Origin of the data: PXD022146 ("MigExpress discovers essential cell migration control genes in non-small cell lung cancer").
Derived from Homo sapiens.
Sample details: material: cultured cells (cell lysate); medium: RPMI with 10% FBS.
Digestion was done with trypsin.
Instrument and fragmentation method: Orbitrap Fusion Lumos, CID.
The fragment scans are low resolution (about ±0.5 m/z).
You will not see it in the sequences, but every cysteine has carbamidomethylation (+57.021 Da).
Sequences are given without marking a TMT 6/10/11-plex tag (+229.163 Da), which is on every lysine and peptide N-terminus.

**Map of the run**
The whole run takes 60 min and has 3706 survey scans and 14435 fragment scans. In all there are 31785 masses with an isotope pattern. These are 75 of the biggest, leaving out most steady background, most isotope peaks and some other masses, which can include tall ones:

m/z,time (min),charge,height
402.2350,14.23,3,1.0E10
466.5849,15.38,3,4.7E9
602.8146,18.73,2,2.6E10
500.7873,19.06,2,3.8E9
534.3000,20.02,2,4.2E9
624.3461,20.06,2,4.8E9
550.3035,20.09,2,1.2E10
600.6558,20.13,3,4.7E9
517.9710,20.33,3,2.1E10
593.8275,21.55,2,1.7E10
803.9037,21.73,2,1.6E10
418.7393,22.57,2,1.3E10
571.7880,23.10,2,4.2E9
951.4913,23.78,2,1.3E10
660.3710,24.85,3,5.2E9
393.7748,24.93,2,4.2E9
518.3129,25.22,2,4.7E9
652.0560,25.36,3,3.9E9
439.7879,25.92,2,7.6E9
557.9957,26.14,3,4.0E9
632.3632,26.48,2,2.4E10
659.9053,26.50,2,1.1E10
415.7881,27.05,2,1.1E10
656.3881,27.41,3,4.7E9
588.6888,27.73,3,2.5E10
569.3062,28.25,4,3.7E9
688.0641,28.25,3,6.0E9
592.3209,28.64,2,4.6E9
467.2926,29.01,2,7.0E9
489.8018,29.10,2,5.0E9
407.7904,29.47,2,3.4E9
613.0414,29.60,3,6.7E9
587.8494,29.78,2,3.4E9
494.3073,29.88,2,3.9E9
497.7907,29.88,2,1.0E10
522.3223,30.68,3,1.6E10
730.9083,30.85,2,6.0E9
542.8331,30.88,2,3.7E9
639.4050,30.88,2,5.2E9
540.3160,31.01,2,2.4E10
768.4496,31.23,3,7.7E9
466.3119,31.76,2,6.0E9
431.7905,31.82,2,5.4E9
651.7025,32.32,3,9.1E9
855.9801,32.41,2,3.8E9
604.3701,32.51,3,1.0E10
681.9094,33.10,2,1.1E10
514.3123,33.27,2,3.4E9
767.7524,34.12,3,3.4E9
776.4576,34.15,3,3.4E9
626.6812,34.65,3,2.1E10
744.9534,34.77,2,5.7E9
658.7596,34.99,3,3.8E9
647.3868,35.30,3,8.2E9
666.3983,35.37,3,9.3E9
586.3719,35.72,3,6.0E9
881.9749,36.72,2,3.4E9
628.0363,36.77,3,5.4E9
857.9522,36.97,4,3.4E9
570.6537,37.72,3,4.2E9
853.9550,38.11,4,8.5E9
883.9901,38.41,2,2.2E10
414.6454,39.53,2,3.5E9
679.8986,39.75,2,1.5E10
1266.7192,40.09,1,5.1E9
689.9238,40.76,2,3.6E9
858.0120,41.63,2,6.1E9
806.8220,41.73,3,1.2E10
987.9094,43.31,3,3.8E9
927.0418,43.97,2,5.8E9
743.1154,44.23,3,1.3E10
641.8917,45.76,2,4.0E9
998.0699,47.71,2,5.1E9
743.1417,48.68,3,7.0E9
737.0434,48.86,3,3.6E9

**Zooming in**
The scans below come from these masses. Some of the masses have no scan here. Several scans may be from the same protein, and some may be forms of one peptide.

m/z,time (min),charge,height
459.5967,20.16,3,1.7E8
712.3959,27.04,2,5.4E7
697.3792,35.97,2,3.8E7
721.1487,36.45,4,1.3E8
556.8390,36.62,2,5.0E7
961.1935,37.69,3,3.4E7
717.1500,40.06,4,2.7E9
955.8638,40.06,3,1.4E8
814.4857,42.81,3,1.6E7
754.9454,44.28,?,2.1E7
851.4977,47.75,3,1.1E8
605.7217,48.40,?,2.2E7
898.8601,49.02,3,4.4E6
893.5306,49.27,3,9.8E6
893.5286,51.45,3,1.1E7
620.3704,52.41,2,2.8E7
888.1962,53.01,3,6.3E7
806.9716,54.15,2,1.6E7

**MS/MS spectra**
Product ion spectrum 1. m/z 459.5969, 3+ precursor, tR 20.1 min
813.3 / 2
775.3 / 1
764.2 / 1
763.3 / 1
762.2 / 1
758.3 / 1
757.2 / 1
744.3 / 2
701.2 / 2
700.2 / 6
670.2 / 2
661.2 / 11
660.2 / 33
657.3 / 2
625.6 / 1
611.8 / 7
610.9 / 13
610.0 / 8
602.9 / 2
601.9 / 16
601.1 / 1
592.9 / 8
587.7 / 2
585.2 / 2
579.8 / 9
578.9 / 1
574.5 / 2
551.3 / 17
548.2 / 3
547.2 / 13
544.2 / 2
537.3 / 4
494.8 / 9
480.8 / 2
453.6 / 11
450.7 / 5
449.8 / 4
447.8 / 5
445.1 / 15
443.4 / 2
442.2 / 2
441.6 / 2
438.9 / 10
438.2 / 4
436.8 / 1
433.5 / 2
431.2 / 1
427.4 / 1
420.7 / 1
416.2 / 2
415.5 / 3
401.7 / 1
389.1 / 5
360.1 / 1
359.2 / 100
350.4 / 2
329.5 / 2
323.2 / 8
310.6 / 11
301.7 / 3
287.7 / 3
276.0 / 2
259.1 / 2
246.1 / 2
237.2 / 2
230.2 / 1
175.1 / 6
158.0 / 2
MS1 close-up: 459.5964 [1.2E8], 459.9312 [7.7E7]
Possible identities:
  SREDLSALTR, 0.99
From: Tight junction protein ZO-3 (TJP3, O95049)
Marked peaks:
ion	m/z
y1 +R	175.1
y3 +LT	389.1
y5 +SA	547.2
y6 +L	660.2
b2^2+ +SR	237.2
b3^2+ +E	301.7
b4^2+ +D	359.2
b5^2+ +L	415.5
b7^2+ +SA	494.8
b8^2+ +L	551.3
b9^2+ +T	601.9
y1-NH3	158.0
y4-H2O	442.2
b4-NH3	700.2
a2	445.1
prec-H2O^3+	453.6
y5 isotope	548.2
y6 isotope	661.2
b4-NH3 isotope	701.2

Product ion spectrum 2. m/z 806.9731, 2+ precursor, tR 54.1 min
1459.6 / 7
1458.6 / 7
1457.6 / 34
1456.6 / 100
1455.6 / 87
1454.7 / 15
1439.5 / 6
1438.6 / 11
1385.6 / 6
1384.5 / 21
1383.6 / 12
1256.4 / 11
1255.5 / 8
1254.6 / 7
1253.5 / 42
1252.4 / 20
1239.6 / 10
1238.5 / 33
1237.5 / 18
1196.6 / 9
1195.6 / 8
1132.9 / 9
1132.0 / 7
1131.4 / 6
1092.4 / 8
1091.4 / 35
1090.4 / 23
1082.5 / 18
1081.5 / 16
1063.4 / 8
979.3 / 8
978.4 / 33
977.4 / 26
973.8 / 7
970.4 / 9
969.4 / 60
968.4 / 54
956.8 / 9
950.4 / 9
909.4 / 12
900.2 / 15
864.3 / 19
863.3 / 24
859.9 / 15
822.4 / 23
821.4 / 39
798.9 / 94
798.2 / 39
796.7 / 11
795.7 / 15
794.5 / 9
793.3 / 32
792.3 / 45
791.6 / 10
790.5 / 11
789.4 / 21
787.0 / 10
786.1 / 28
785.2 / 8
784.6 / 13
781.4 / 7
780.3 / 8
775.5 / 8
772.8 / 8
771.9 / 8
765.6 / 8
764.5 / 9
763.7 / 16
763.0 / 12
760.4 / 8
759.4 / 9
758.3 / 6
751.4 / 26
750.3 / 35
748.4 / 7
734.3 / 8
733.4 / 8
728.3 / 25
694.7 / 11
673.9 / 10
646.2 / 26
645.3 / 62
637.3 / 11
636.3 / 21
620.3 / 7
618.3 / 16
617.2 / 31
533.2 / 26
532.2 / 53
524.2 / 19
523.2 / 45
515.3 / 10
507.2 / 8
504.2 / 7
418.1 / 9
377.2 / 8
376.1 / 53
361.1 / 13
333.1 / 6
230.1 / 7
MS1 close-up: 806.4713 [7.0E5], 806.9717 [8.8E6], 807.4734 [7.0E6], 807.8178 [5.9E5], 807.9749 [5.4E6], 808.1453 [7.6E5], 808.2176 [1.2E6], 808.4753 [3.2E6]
Possible identities:
  MGNIFANLFK, 0.99
From: ADP-ribosylation factor 1 (ARF1, P84077)
Marked peaks:
ion	m/z
y1 +K	376.1
y2 +F	523.2
y3 +L	636.3
y4 +N	750.3
y5 +A	821.4
y6 +F	968.4
y7 +I	1081.5
y8 +N	1195.6
b1 +M	361.1
b2 +G	418.1
b3 +N	532.2
b4 +I	645.3
b5 +F	792.3
b6 +A	863.3
b7 +N	977.4
b8 +L	1090.4
b9 +F	1237.5
y4-NH3	733.4
a1	333.1
a3	504.2
a4	617.2
prec-H2O^2+	798.2
prec-NH3^2+	798.9
y1 isotope	377.2
y2 isotope	524.2
y3 isotope	637.3
b4 isotope	646.2
y5 isotope	822.4

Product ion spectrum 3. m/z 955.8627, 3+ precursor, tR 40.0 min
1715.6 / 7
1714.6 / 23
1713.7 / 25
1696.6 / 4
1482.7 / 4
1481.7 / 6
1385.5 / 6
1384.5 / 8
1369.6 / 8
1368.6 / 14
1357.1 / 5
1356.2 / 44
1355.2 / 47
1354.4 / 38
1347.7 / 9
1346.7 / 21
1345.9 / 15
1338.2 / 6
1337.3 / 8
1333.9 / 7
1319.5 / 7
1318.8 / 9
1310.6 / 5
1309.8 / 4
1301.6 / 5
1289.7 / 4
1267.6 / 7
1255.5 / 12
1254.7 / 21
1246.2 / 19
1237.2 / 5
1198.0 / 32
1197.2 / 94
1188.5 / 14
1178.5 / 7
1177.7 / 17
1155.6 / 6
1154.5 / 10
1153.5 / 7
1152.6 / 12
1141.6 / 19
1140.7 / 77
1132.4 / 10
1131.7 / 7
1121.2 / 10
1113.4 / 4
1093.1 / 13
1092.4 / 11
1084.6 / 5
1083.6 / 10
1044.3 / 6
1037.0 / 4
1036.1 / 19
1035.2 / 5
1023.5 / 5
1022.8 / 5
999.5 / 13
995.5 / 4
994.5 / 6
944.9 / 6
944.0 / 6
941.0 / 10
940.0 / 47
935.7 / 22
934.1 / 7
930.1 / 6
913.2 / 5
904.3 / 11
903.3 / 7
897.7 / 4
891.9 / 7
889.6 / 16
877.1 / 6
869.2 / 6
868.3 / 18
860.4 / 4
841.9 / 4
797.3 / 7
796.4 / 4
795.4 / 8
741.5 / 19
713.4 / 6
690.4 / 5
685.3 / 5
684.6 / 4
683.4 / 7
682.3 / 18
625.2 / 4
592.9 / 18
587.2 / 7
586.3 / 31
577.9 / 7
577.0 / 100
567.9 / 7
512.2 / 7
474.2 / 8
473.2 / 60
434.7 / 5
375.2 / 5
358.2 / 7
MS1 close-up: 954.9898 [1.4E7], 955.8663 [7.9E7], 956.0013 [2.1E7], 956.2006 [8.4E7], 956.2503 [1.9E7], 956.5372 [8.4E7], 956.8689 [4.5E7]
Possible identities:
  QDLPNAMNAAEITDKLGLHSLR, 0.99
From: ADP-ribosylation factor 1 (ARF1, P84077) (or a close relative)
Marked peaks:
ion	m/z
y3 +SLR	375.2
y4 +H	512.2
y5 +L	625.2
y6 +G	682.3
y7 +L	795.4
y8 +K	1152.6
y8^2+	577.0
y10 +TD	1368.6
y11^2+ +I	741.5
y14^2+ +AAE	877.1
y15^2+ +N	934.1
y17^2+ +AM	1035.2
y19^2+ +PN	1140.7
y20^2+ +L	1197.2
y21^2+ +D	1254.7
b1 +Q	358.2
b2 +D	473.2
b3 +L	586.3
b5 +PN	797.3
b6 +A	868.3
b8 +MN	1113.4
b9^2+ +A	592.9
b11 +AE	1384.5
b14 +ITD	1713.7
b15^2+ +K	1036.1
b16^2+ +L	1093.1
b17^2+ +G	1121.2
b18^2+ +L	1177.7
b19^2+ +H	1246.2
b20^2+ +S	1289.7
b21^2+ +L	1346.7
b21-H2O^2+	1337.3
b7 or y16^2+	999.5
y20-NH3^2+ or y20-H2O^2+	1188.5
b2 isotope	474.2
b3 isotope	587.2
y7 isotope	796.4
b6 isotope	869.2
y8 isotope	1153.5
y10 isotope	1369.6
b11 isotope	1385.5
b14 isotope	1714.6

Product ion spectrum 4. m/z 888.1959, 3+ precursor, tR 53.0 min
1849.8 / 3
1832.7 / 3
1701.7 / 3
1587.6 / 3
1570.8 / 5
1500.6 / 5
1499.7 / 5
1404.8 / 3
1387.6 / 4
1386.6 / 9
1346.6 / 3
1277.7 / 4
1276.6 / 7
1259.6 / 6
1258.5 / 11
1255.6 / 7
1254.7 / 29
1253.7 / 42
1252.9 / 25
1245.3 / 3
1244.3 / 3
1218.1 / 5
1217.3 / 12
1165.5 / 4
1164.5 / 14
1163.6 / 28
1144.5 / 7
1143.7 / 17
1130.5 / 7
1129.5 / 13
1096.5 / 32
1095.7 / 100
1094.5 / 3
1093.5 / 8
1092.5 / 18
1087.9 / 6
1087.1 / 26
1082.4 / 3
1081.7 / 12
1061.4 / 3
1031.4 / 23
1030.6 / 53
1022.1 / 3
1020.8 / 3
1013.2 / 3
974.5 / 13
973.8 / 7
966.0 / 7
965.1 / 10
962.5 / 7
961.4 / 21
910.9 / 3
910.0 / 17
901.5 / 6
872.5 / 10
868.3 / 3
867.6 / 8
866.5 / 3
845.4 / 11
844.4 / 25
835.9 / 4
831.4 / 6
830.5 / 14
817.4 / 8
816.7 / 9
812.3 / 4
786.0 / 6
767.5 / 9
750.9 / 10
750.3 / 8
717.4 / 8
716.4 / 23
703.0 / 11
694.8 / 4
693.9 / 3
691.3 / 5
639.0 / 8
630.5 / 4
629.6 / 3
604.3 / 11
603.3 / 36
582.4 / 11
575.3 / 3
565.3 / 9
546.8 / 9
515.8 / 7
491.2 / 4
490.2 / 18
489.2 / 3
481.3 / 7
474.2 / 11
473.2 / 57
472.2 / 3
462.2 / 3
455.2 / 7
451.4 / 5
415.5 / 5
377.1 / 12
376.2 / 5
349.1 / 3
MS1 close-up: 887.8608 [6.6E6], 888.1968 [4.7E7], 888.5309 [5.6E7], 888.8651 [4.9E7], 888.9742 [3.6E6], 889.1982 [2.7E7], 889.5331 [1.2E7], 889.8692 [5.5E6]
Possible identities:
  FLILQGEVEQIAMMKPK, 0.99
From: Structural maintenance of chromosomes protein 4 (SMC4, Q9NTJ3)
Marked peaks:
ion	m/z
y1 +K	376.2
y2 +P	473.2
y3 +K	830.5
y4 +M	961.4
y4^2+	481.3
y5 +M	1092.5
y5^2+	546.8
y6 +A	1163.6
y6^2+	582.4
y7 +I	1276.6
y7^2+	639.0
y8 +Q	1404.8
y8^2+	703.0
y9^2+ +E	767.5
y10^2+ +V	816.7
y12^2+ +GE	910.0
y13^2+ +Q	974.5
y16^2+ +LIL	1143.7
b1 +F	377.1
b2 +L	490.2
b3 +I	603.3
b4 +L	716.4
b5 +Q	844.4
b6 +G	901.5
b8 +EV	1129.5
b8^2+	565.3
b9 +E	1258.5
b10 +Q	1386.6
b11 +I	1499.7
b11^2+	750.9
b12 +A	1570.8
b12^2+	786.0
b13 +M	1701.7
b14 +M	1832.7
b15^2+ +K	1095.7
y2-H2O	455.2
y11-H2O^2+	872.5
y13-H2O^2+	965.1
b2-H2O	472.2
a1	349.1
a2	462.2
a3	575.3
y14^2+ or b7	1030.6
y2 isotope	474.2
b2 isotope	491.2
b3 isotope	604.3
b4 isotope	717.4
y3 isotope	831.4
b5 isotope	845.4
y4 isotope	962.5
y5 isotope	1093.5
b8 isotope	1130.5
y6 isotope	1164.5
y7 isotope	1277.7
b10 isotope	1387.6
b11 isotope	1500.6

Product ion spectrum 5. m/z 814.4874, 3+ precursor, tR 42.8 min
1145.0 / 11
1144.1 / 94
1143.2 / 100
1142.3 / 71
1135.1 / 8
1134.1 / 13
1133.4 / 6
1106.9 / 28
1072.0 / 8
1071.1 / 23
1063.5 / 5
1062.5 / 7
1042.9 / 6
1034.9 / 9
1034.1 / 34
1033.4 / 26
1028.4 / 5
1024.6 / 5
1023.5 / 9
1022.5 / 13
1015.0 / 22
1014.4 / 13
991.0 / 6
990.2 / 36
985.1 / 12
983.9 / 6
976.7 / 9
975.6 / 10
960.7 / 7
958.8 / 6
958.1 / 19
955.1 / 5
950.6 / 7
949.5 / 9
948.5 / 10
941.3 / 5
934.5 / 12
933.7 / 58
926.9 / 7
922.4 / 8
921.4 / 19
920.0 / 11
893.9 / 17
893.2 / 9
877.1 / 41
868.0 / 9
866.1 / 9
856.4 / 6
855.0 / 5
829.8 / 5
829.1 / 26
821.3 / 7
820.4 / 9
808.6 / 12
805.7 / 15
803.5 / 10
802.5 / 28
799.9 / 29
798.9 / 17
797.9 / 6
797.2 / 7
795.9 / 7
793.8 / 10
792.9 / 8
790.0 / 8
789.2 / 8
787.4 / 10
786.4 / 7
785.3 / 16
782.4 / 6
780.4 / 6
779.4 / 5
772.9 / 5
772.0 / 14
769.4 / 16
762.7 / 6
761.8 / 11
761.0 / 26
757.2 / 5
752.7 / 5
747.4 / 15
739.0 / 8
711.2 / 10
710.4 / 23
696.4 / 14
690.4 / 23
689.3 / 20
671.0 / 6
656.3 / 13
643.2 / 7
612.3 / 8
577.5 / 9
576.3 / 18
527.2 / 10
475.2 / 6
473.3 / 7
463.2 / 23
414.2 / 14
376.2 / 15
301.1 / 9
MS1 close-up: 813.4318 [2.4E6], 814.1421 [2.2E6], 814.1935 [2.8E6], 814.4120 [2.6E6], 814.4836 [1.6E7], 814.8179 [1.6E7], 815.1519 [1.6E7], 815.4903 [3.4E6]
Possible identities:
  ALLEEYNKTTMLLSK, 0.99
From: Dynactin subunit 3 (DCTN3, O75935)
Marked peaks:
ion	m/z
y1 +K	376.2
y2 +S	463.2
y3 +L	576.3
y4 +L	689.3
y5 +M	820.4
y6 +T	921.4
y7 +T	1022.5
y8^2+ +K	690.4
y9^2+ +N	747.4
y10^2+ +Y	829.1
y11^2+ +E	893.9
y12^2+ +E	958.1
y13^2+ +L	1015.0
y14^2+ +L	1071.1
b1 +A	301.1
b2 +L	414.2
b3 +L	527.2
b4 +E	656.3
b5 +E	785.3
b6 +Y	948.5
b8^2+ +NK	710.4
b9^2+ +T	761.0
b11^2+ +TM	877.1
b12^2+ +L	933.7
b13^2+ +L	990.2
b14^2+ +S	1033.4
b11-H2O^2+	868.0
prec-H2O^3+	808.6
b5 isotope	786.4
y6 isotope	922.4
y7 isotope	1023.5

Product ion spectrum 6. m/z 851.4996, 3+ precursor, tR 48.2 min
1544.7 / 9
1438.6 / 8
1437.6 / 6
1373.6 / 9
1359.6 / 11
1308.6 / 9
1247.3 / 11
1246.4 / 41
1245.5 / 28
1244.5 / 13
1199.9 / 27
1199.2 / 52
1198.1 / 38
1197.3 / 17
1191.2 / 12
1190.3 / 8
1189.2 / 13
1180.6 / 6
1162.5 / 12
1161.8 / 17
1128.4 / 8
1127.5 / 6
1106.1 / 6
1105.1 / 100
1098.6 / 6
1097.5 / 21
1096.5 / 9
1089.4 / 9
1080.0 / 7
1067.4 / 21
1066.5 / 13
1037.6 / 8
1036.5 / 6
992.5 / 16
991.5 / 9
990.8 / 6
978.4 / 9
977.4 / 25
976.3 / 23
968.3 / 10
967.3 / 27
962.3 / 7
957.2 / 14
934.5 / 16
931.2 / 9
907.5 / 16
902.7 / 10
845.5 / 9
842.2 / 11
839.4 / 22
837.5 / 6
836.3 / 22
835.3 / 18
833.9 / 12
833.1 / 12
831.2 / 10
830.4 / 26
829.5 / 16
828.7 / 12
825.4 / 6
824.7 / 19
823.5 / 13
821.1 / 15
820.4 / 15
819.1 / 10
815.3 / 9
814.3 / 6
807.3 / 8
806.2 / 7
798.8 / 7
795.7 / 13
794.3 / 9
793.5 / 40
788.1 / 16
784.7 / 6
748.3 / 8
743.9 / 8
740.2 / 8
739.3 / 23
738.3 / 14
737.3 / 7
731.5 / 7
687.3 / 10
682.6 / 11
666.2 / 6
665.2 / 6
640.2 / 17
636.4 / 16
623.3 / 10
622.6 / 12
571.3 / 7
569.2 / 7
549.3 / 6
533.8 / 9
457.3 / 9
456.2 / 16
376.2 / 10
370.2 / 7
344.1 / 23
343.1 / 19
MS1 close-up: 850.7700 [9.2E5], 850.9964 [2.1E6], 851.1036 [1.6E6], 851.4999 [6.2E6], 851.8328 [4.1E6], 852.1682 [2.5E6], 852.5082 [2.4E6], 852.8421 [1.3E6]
Possible identities:
  NPQAVLDVLEFYNSKK, 0.99
From: Serine/threonine-protein kinase PAK 1 (PAK1, Q13153)
Marked peaks:
ion	m/z
y1 +K	376.2
y3 +SK	820.4
y4 +N	934.5
y5 +Y	1097.5
y5^2+	549.3
y6 +F	1244.5
y7 +E	1373.6
y7^2+	687.3
y8^2+ +L	743.9
y9^2+ +V	793.5
y11^2+ +LD	907.5
y12^2+ +V	957.2
y13^2+ +A	992.5
y15^2+ +PQ	1105.1
y15^3+	737.3
b1 +N	344.1
b3 +PQ	569.2
b4 +A	640.2
b5 +V	739.3
b8 +LDV	1066.5
b8^2+	533.8
b10 +LE	1308.6
b15-H2O^2+	1080.0
prec-H2O^3+	845.5
b5 isotope	740.2
y5 isotope	1098.6

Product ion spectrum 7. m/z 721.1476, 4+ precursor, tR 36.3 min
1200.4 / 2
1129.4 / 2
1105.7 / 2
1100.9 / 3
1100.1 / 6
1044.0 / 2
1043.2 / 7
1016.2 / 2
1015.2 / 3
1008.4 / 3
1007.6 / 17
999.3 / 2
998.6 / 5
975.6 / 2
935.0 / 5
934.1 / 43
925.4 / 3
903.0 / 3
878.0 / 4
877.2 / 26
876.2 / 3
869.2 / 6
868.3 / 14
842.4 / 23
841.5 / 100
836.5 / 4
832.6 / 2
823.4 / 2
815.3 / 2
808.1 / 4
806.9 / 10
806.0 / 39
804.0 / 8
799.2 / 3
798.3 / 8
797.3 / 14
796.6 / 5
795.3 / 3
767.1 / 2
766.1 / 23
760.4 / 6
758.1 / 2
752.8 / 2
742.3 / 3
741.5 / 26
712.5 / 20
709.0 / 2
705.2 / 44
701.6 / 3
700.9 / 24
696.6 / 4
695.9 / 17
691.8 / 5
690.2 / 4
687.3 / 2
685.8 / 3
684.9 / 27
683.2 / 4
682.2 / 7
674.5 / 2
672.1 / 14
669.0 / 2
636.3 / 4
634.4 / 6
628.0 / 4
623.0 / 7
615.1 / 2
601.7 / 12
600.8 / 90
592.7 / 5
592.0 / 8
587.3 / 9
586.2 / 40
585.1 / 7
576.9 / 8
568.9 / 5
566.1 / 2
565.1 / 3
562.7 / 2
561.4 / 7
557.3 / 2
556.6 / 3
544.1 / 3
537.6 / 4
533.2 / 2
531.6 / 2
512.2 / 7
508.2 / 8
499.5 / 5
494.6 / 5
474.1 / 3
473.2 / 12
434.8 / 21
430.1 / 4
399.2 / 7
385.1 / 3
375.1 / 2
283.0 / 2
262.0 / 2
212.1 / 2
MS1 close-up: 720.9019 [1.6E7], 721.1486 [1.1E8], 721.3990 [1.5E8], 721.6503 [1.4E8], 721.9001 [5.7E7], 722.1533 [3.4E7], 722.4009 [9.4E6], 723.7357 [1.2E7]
Against scan 3, the neutral mass is about 16.00 Da heavier. Recurring here: that scan's y3, y4, y6, y7, y8^2+, y11^2+, y14^2+ and y15^2+. Shifted by that mass, divided by the ion's charge: that scan's b8 to 1129.4, b9^2+ to 600.8, y17^2+ to 1043.2.
Possible identities:
  QDLPNAM(ox)NAAEITDKLGLHSLR, 0.99
From: ADP-ribosylation factor 1 (ARF1, P84077) (or a close relative)
Marked peaks:
ion	m/z
y3 +SLR	375.1
y4 +H	512.2
y6 +GL	682.2
y7 +L	795.3
y8^2+ +K	576.9
y10^2+ +TD	684.9
y11^2+ +I	741.5
y12^2+ +E	806.0
y13^2+ +A	841.5
y14^2+ +A	877.2
y15^2+ +N	934.1
y16^2+ +M(ox)	1007.6
y16^3+	672.1
y17^2+ +A	1043.2
y17^3+	695.9
y18^2+ +N	1100.1
y19^3+ +P	766.1
y20^3+ +L	804.0
b2 +QD	473.2
b3 +L	586.2
b5 +PN	797.3
b6 +A	868.3
b6^2+	434.8
b8 +M(ox)N	1129.4
b9 +A	1200.4
b9^2+	600.8
b11^2+ +AE	700.9
b2 isotope	474.1
b3 isotope	587.3
b5 isotope	798.3
b6 isotope	869.2

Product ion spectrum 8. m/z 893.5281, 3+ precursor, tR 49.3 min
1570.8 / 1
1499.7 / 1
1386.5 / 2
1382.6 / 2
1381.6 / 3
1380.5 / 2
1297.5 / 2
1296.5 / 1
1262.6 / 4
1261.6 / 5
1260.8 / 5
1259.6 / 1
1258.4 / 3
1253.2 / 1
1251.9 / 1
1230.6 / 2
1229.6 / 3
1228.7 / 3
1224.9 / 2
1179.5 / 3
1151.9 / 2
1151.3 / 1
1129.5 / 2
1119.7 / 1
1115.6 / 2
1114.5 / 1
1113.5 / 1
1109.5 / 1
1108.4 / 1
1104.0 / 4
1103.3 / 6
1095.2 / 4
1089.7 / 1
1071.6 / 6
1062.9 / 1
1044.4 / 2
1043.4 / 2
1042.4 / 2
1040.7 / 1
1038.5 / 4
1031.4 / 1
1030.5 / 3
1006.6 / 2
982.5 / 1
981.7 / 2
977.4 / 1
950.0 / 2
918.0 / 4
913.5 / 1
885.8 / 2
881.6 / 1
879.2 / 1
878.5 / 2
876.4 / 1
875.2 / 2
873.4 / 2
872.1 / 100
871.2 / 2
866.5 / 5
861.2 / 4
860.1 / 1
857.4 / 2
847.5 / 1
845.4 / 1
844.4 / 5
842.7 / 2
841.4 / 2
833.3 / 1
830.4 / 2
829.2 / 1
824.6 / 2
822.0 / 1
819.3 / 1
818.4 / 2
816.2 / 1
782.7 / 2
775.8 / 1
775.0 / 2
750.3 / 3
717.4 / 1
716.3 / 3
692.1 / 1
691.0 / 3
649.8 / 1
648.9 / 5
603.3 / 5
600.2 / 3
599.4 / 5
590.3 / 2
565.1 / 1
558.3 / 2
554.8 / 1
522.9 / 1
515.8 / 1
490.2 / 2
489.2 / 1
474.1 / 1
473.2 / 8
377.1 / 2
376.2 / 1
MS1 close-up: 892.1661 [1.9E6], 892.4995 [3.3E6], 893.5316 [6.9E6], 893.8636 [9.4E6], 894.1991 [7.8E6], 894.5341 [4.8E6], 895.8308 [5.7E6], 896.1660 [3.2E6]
Against scan 4, the neutral mass is about 16.00 Da heavier. Shared peaks include that scan's b2, b3, b4, b5, b8, b9 and y2. Moved by the same mass, divided by the ion's charge: scan 4's b15^2+ to 1104.0, y6 to 1179.5, y12^2+ to 918.0.
Possible identities:
  FLILQGEVEQIAMM(ox)KPK, 0.85
  FLILQGEVEQIAM(ox)MKPK, 0.15
Too few site-determining ions to place the modification firmly.
From: Structural maintenance of chromosomes protein 4 (SMC4, Q9NTJ3)
Marked peaks for the leading candidate:
ion	m/z
y2 +PK	473.2
y6	1179.5
y12^2+	918.0
y14^2+ +LQ	1038.5
b2 +FL	490.2
b3 +I	603.3
b4 +L	716.3
b5 +Q	844.4
b7 +GE	1030.5
b8 +V	1129.5
b9 +E	1258.4
b11^2+ +QI	750.3
b15^2+	1104.0
y2 isotope	474.1
b4 isotope	717.4
b5 isotope	845.4
b7 isotope	1031.4
b9 isotope	1259.6

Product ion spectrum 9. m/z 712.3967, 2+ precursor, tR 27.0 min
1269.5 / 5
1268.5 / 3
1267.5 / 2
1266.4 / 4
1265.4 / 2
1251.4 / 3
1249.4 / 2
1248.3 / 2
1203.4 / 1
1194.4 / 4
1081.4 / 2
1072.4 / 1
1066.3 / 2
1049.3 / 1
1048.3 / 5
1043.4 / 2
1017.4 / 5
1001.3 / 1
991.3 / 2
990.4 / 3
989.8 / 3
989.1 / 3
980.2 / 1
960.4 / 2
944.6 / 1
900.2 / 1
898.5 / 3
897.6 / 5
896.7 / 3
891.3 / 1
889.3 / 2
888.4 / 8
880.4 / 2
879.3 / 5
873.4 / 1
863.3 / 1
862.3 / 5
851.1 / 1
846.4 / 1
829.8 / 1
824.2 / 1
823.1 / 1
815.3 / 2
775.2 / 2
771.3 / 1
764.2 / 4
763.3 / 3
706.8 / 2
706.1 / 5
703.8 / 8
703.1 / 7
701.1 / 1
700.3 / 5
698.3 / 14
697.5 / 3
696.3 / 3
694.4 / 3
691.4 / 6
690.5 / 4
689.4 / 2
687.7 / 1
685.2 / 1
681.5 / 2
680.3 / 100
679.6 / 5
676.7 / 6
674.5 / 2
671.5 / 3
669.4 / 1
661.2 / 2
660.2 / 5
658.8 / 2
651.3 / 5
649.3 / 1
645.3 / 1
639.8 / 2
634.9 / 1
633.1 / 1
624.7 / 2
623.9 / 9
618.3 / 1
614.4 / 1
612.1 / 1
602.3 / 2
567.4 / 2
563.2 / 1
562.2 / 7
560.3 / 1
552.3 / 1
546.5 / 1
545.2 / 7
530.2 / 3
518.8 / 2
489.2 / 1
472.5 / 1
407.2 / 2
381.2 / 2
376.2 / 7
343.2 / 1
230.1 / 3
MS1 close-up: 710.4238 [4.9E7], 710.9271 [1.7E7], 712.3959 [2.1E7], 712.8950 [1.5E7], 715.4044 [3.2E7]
Possible identities:
  LDSMVSEGK, 0.70
  none of these, 0.30
From: Dedicator of cytokinesis protein 3 (DOCK3, Q8IZD9), if the peptide is right
Marked peaks:
ion	m/z
y1 +K	376.2
y3 +EG	562.2
y6 +MVS	879.3
y8 +DS	1081.4
b8	1048.3
y3 isotope	563.2
y6 isotope	880.4
b8 isotope	1049.3

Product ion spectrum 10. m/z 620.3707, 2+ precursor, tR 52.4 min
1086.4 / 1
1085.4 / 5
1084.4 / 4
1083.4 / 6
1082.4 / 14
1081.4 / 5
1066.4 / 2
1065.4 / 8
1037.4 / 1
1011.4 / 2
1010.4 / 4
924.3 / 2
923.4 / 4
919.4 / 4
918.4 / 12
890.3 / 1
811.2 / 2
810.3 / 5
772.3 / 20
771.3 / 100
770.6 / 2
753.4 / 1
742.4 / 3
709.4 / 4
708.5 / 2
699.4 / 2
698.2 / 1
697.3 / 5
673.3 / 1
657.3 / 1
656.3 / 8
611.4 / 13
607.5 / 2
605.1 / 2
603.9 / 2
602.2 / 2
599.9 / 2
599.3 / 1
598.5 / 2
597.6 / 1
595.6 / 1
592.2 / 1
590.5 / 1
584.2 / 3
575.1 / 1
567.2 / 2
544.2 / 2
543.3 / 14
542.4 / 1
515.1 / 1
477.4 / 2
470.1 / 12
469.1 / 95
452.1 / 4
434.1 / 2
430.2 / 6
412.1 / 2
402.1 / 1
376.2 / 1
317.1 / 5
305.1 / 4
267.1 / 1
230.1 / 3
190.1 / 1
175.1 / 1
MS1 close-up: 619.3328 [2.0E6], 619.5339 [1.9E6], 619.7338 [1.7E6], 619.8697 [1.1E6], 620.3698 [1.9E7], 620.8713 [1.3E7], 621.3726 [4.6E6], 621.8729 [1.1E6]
Possible identities:
  SLLIDFFR, 0.99
From: Ribosome production factor 2 homolog (RPF2, Q9H7B2)
Marked peaks:
ion	m/z
y3 +FFR	469.1
y4 +D	584.2
y5 +I	697.3
y6 +L	810.3
y7 +L	923.4
b1 +S	317.1
b2 +L	430.2
b3 +L	543.3
b4 +I	656.3
b5 +D	771.3
b6 +F	918.4
b7 +F	1065.4
y2-NH3	305.1
y3-NH3	452.1
y4-NH3	567.2
prec-H2O^2+	611.4
y3 isotope	470.1
b3 isotope	544.2
b4 isotope	657.3
y5 isotope	698.2
b5 isotope	772.3
y6 isotope	811.2
b6 isotope	919.4
y7 isotope	924.3
b7 isotope	1066.4

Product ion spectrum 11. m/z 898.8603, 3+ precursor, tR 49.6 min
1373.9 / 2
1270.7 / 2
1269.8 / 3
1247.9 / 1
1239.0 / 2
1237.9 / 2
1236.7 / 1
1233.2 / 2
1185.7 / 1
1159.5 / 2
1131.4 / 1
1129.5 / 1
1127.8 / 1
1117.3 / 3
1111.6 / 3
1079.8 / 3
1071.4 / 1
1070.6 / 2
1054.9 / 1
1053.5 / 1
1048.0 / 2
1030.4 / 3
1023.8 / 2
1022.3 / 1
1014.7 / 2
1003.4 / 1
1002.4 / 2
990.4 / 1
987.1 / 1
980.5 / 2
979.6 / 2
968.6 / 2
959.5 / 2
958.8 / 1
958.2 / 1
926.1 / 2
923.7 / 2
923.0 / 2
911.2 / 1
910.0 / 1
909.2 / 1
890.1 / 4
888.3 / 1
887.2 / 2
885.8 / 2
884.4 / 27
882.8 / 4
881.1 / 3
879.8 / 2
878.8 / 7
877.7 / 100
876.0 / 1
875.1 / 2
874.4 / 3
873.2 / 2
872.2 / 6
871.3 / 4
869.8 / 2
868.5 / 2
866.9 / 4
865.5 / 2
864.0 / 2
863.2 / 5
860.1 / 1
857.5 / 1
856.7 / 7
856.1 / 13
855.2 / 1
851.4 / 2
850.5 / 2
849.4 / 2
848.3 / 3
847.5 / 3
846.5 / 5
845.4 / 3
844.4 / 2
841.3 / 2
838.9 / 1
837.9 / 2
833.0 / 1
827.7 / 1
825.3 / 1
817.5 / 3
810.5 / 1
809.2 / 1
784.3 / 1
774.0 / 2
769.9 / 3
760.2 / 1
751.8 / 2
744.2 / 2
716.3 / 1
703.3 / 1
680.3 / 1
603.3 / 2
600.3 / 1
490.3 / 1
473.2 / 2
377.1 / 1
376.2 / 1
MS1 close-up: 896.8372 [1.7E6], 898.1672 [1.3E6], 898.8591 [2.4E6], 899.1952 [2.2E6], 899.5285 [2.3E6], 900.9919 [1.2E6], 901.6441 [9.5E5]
Possible identities:
  FLILQGEVEQIAM(ox)M(ox)KPK, 0.90
From: Structural maintenance of chromosomes protein 4 (SMC4, Q9NTJ3)
Marked peaks:
ion	m/z
b3 +FLI	603.3
b5 +LQ	844.4
b6-NH3	884.4

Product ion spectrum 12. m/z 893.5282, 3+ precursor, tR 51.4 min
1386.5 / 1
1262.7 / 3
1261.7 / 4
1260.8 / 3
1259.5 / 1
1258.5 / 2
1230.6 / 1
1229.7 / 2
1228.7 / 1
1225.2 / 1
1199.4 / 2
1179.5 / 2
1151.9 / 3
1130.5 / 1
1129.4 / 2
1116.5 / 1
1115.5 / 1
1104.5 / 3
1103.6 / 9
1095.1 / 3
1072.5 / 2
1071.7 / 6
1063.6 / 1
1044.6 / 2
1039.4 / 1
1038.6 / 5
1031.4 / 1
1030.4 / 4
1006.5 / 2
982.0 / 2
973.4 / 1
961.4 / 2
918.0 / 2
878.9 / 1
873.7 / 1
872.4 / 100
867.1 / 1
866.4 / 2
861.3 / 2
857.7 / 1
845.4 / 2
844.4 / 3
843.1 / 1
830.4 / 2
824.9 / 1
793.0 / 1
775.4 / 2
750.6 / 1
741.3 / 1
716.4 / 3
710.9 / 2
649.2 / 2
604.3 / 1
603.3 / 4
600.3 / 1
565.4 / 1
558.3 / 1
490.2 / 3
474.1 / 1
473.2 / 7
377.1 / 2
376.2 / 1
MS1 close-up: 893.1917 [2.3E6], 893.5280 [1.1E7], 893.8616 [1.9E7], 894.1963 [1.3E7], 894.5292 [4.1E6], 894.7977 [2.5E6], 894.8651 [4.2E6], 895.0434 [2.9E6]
Same precursor as scan 8, but 2 min later. A modification may sit on another residue here, which would move the fragments between the two sites. Recurring here: scan 8's b3, b4, b5, b7, b15^2+, y2, y12^2+ and y14^2+.
Possible identities:
  FLILQGEVEQIAM(ox)MKPK, 0.70
  FLILQGEVEQIAMM(ox)KPK, 0.25
Too few site-determining ions to place the modification firmly.
From: Structural maintenance of chromosomes protein 4 (SMC4, Q9NTJ3)
Marked peaks for the leading candidate:
ion	m/z
y2 +PK	473.2
y12^2+	918.0
y14^2+ +LQ	1038.6
b2 +FL	490.2
b3 +I	603.3
b4 +L	716.4
b5 +Q	844.4
b7 +GE	1030.4
b15^2+	1103.6
y2 isotope	474.1
b3 isotope	604.3
b5 isotope	845.4
b7 isotope	1031.4

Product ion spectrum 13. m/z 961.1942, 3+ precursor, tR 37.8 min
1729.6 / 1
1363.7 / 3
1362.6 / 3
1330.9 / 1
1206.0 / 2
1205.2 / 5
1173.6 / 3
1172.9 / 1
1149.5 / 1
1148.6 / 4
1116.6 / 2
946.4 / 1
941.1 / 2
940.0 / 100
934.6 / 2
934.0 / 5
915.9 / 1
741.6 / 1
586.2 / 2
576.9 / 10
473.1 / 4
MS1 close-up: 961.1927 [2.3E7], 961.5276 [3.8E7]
The same neutral mass as scan 7, at another charge. Recurring here: that scan's b2, b3, y8^2+ and y15^2+.
Possible identities:
  QDLPNAM(ox)NAAEITDKLGLHSLR, 0.60
  none of these, 0.40
From: ADP-ribosylation factor 1 (ARF1, P84077) (or a close relative), if the peptide is right
Marked peaks:
ion	m/z
y8^2+	576.9
y15^2+	934.0
y19^2+	1148.6
y20^2+ +L	1205.2
b2 +QD	473.1
b3 +L	586.2
b14	1729.6

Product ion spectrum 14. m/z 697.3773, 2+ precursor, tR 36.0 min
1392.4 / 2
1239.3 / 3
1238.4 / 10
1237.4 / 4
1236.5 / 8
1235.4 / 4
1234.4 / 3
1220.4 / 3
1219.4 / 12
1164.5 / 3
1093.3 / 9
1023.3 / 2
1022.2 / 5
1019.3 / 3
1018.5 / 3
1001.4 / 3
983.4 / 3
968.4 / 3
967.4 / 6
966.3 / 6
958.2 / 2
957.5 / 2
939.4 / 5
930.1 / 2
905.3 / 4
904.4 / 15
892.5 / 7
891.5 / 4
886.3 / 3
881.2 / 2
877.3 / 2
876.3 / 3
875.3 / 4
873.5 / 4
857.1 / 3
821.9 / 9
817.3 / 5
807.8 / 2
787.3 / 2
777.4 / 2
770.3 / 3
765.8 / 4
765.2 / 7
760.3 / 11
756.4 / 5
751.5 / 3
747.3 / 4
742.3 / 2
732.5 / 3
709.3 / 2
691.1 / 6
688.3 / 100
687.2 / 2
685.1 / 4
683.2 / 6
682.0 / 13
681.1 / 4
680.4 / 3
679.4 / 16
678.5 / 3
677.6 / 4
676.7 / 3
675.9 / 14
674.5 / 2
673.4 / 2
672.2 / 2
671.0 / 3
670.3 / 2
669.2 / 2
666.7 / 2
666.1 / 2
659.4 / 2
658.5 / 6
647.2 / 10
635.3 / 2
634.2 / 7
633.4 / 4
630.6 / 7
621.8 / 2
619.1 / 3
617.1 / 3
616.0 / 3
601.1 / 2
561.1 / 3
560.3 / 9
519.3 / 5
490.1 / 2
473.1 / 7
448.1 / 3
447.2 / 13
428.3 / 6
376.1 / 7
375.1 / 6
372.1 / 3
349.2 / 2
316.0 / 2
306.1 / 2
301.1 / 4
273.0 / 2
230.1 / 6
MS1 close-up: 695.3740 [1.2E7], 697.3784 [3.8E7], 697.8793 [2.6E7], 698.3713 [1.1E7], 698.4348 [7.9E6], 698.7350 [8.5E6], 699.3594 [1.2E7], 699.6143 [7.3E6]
Possible identities: no peptide assigned

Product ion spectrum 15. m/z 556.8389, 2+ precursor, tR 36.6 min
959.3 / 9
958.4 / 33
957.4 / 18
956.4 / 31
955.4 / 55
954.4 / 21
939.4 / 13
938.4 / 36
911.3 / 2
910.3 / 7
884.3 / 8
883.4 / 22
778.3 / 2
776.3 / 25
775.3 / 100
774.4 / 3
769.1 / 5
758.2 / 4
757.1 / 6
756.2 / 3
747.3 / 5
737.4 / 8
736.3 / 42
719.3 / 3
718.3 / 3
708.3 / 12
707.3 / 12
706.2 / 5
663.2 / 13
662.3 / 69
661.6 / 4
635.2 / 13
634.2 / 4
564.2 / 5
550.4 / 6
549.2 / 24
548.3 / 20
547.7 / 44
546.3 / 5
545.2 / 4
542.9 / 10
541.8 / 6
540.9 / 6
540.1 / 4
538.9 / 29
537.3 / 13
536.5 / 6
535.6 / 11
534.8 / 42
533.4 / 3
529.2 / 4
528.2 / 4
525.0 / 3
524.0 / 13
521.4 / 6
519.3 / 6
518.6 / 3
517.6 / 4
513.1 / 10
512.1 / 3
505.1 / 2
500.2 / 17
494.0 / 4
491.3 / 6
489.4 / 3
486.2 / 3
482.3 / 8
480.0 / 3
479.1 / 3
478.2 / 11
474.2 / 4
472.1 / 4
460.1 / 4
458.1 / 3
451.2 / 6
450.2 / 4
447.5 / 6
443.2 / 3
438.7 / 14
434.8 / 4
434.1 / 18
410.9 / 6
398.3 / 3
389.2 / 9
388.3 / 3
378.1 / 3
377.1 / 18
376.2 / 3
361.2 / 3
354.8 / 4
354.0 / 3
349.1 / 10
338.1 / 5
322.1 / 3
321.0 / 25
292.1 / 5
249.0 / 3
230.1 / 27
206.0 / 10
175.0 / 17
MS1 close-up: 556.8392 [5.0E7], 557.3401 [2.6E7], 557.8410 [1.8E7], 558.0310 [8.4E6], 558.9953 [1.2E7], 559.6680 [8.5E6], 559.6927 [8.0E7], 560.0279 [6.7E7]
Possible identities:
  FTAILYR, 0.99
From: MAP7 domain-containing protein 3 (MAP7D3, Q8IWC1)
Marked peaks:
ion	m/z
y1 +R	175.0
y2 +Y	338.1
y3 +L	451.2
y4 +I	564.2
y5 +A	635.2
y6 +T	736.3
b1 +F	377.1
b2 +T	478.2
b3 +A	549.2
b4 +I	662.3
b5 +L	775.3
b6 +Y	938.4
y2-NH3	321.0
y3-NH3	434.1
y6-H2O	718.3
y6-NH3	719.3
b2-H2O	460.1
a1	349.1
a2	450.2
prec-H2O^2+	547.7
b1 isotope	378.1
b2 isotope	479.1
b3 isotope	550.4
b4 isotope	663.2
y6 isotope	737.4
b5 isotope	776.3
b6 isotope	939.4

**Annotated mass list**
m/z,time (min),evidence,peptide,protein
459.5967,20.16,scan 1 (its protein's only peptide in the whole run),SREDLSALTR,TJP3 (rests on one peptide)
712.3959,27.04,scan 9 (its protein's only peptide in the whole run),LDSMVSEGK (uncertain),"DOCK3, if the peptide is right (rests on one peptide)"
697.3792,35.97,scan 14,unassigned,-
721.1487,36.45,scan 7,QDLPNAM(ox)NAAEITDKLGLHSLR,ARF1 (or a close relative)
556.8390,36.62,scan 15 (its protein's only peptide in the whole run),FTAILYR,MAP7D3 (rests on one peptide)
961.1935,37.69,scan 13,QDLPNAM(ox)NAAEITDKLGLHSLR (uncertain),"ARF1 (or a close relative), if the peptide is right"
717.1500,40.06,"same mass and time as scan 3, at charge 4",QDLPNAMNAAEITDKLGLHSLR,ARF1 (or a close relative)
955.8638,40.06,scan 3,QDLPNAMNAAEITDKLGLHSLR,ARF1 (or a close relative)
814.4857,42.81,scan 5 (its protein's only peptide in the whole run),ALLEEYNKTTMLLSK,DCTN3 (rests on one peptide)
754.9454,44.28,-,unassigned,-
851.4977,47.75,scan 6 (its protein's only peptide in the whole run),NPQAVLDVLEFYNSKK,PAK1 (rests on one peptide)
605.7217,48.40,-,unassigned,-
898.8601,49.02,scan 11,FLILQGEVEQIAM(ox)M(ox)KPK,SMC4
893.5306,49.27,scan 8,FLILQGEVEQIAMM(ox)KPK (site uncertain),SMC4
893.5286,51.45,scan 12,FLILQGEVEQIAM(ox)MKPK (site uncertain),SMC4
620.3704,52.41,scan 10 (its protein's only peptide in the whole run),SLLIDFFR,RPF2 (rests on one peptide)
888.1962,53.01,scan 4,FLILQGEVEQIAMMKPK,SMC4
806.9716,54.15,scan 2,MGNIFANLFK,ARF1

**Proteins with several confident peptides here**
- Scans 2, 3 and 7: 2 peptides of ADP-ribosylation factor 1 (ARF1, P84077). These scans cover residues 1-10 and 128-149 of its 181 residues. 1 of the peptides could also come from a close relative. Scan 13 may belong here too.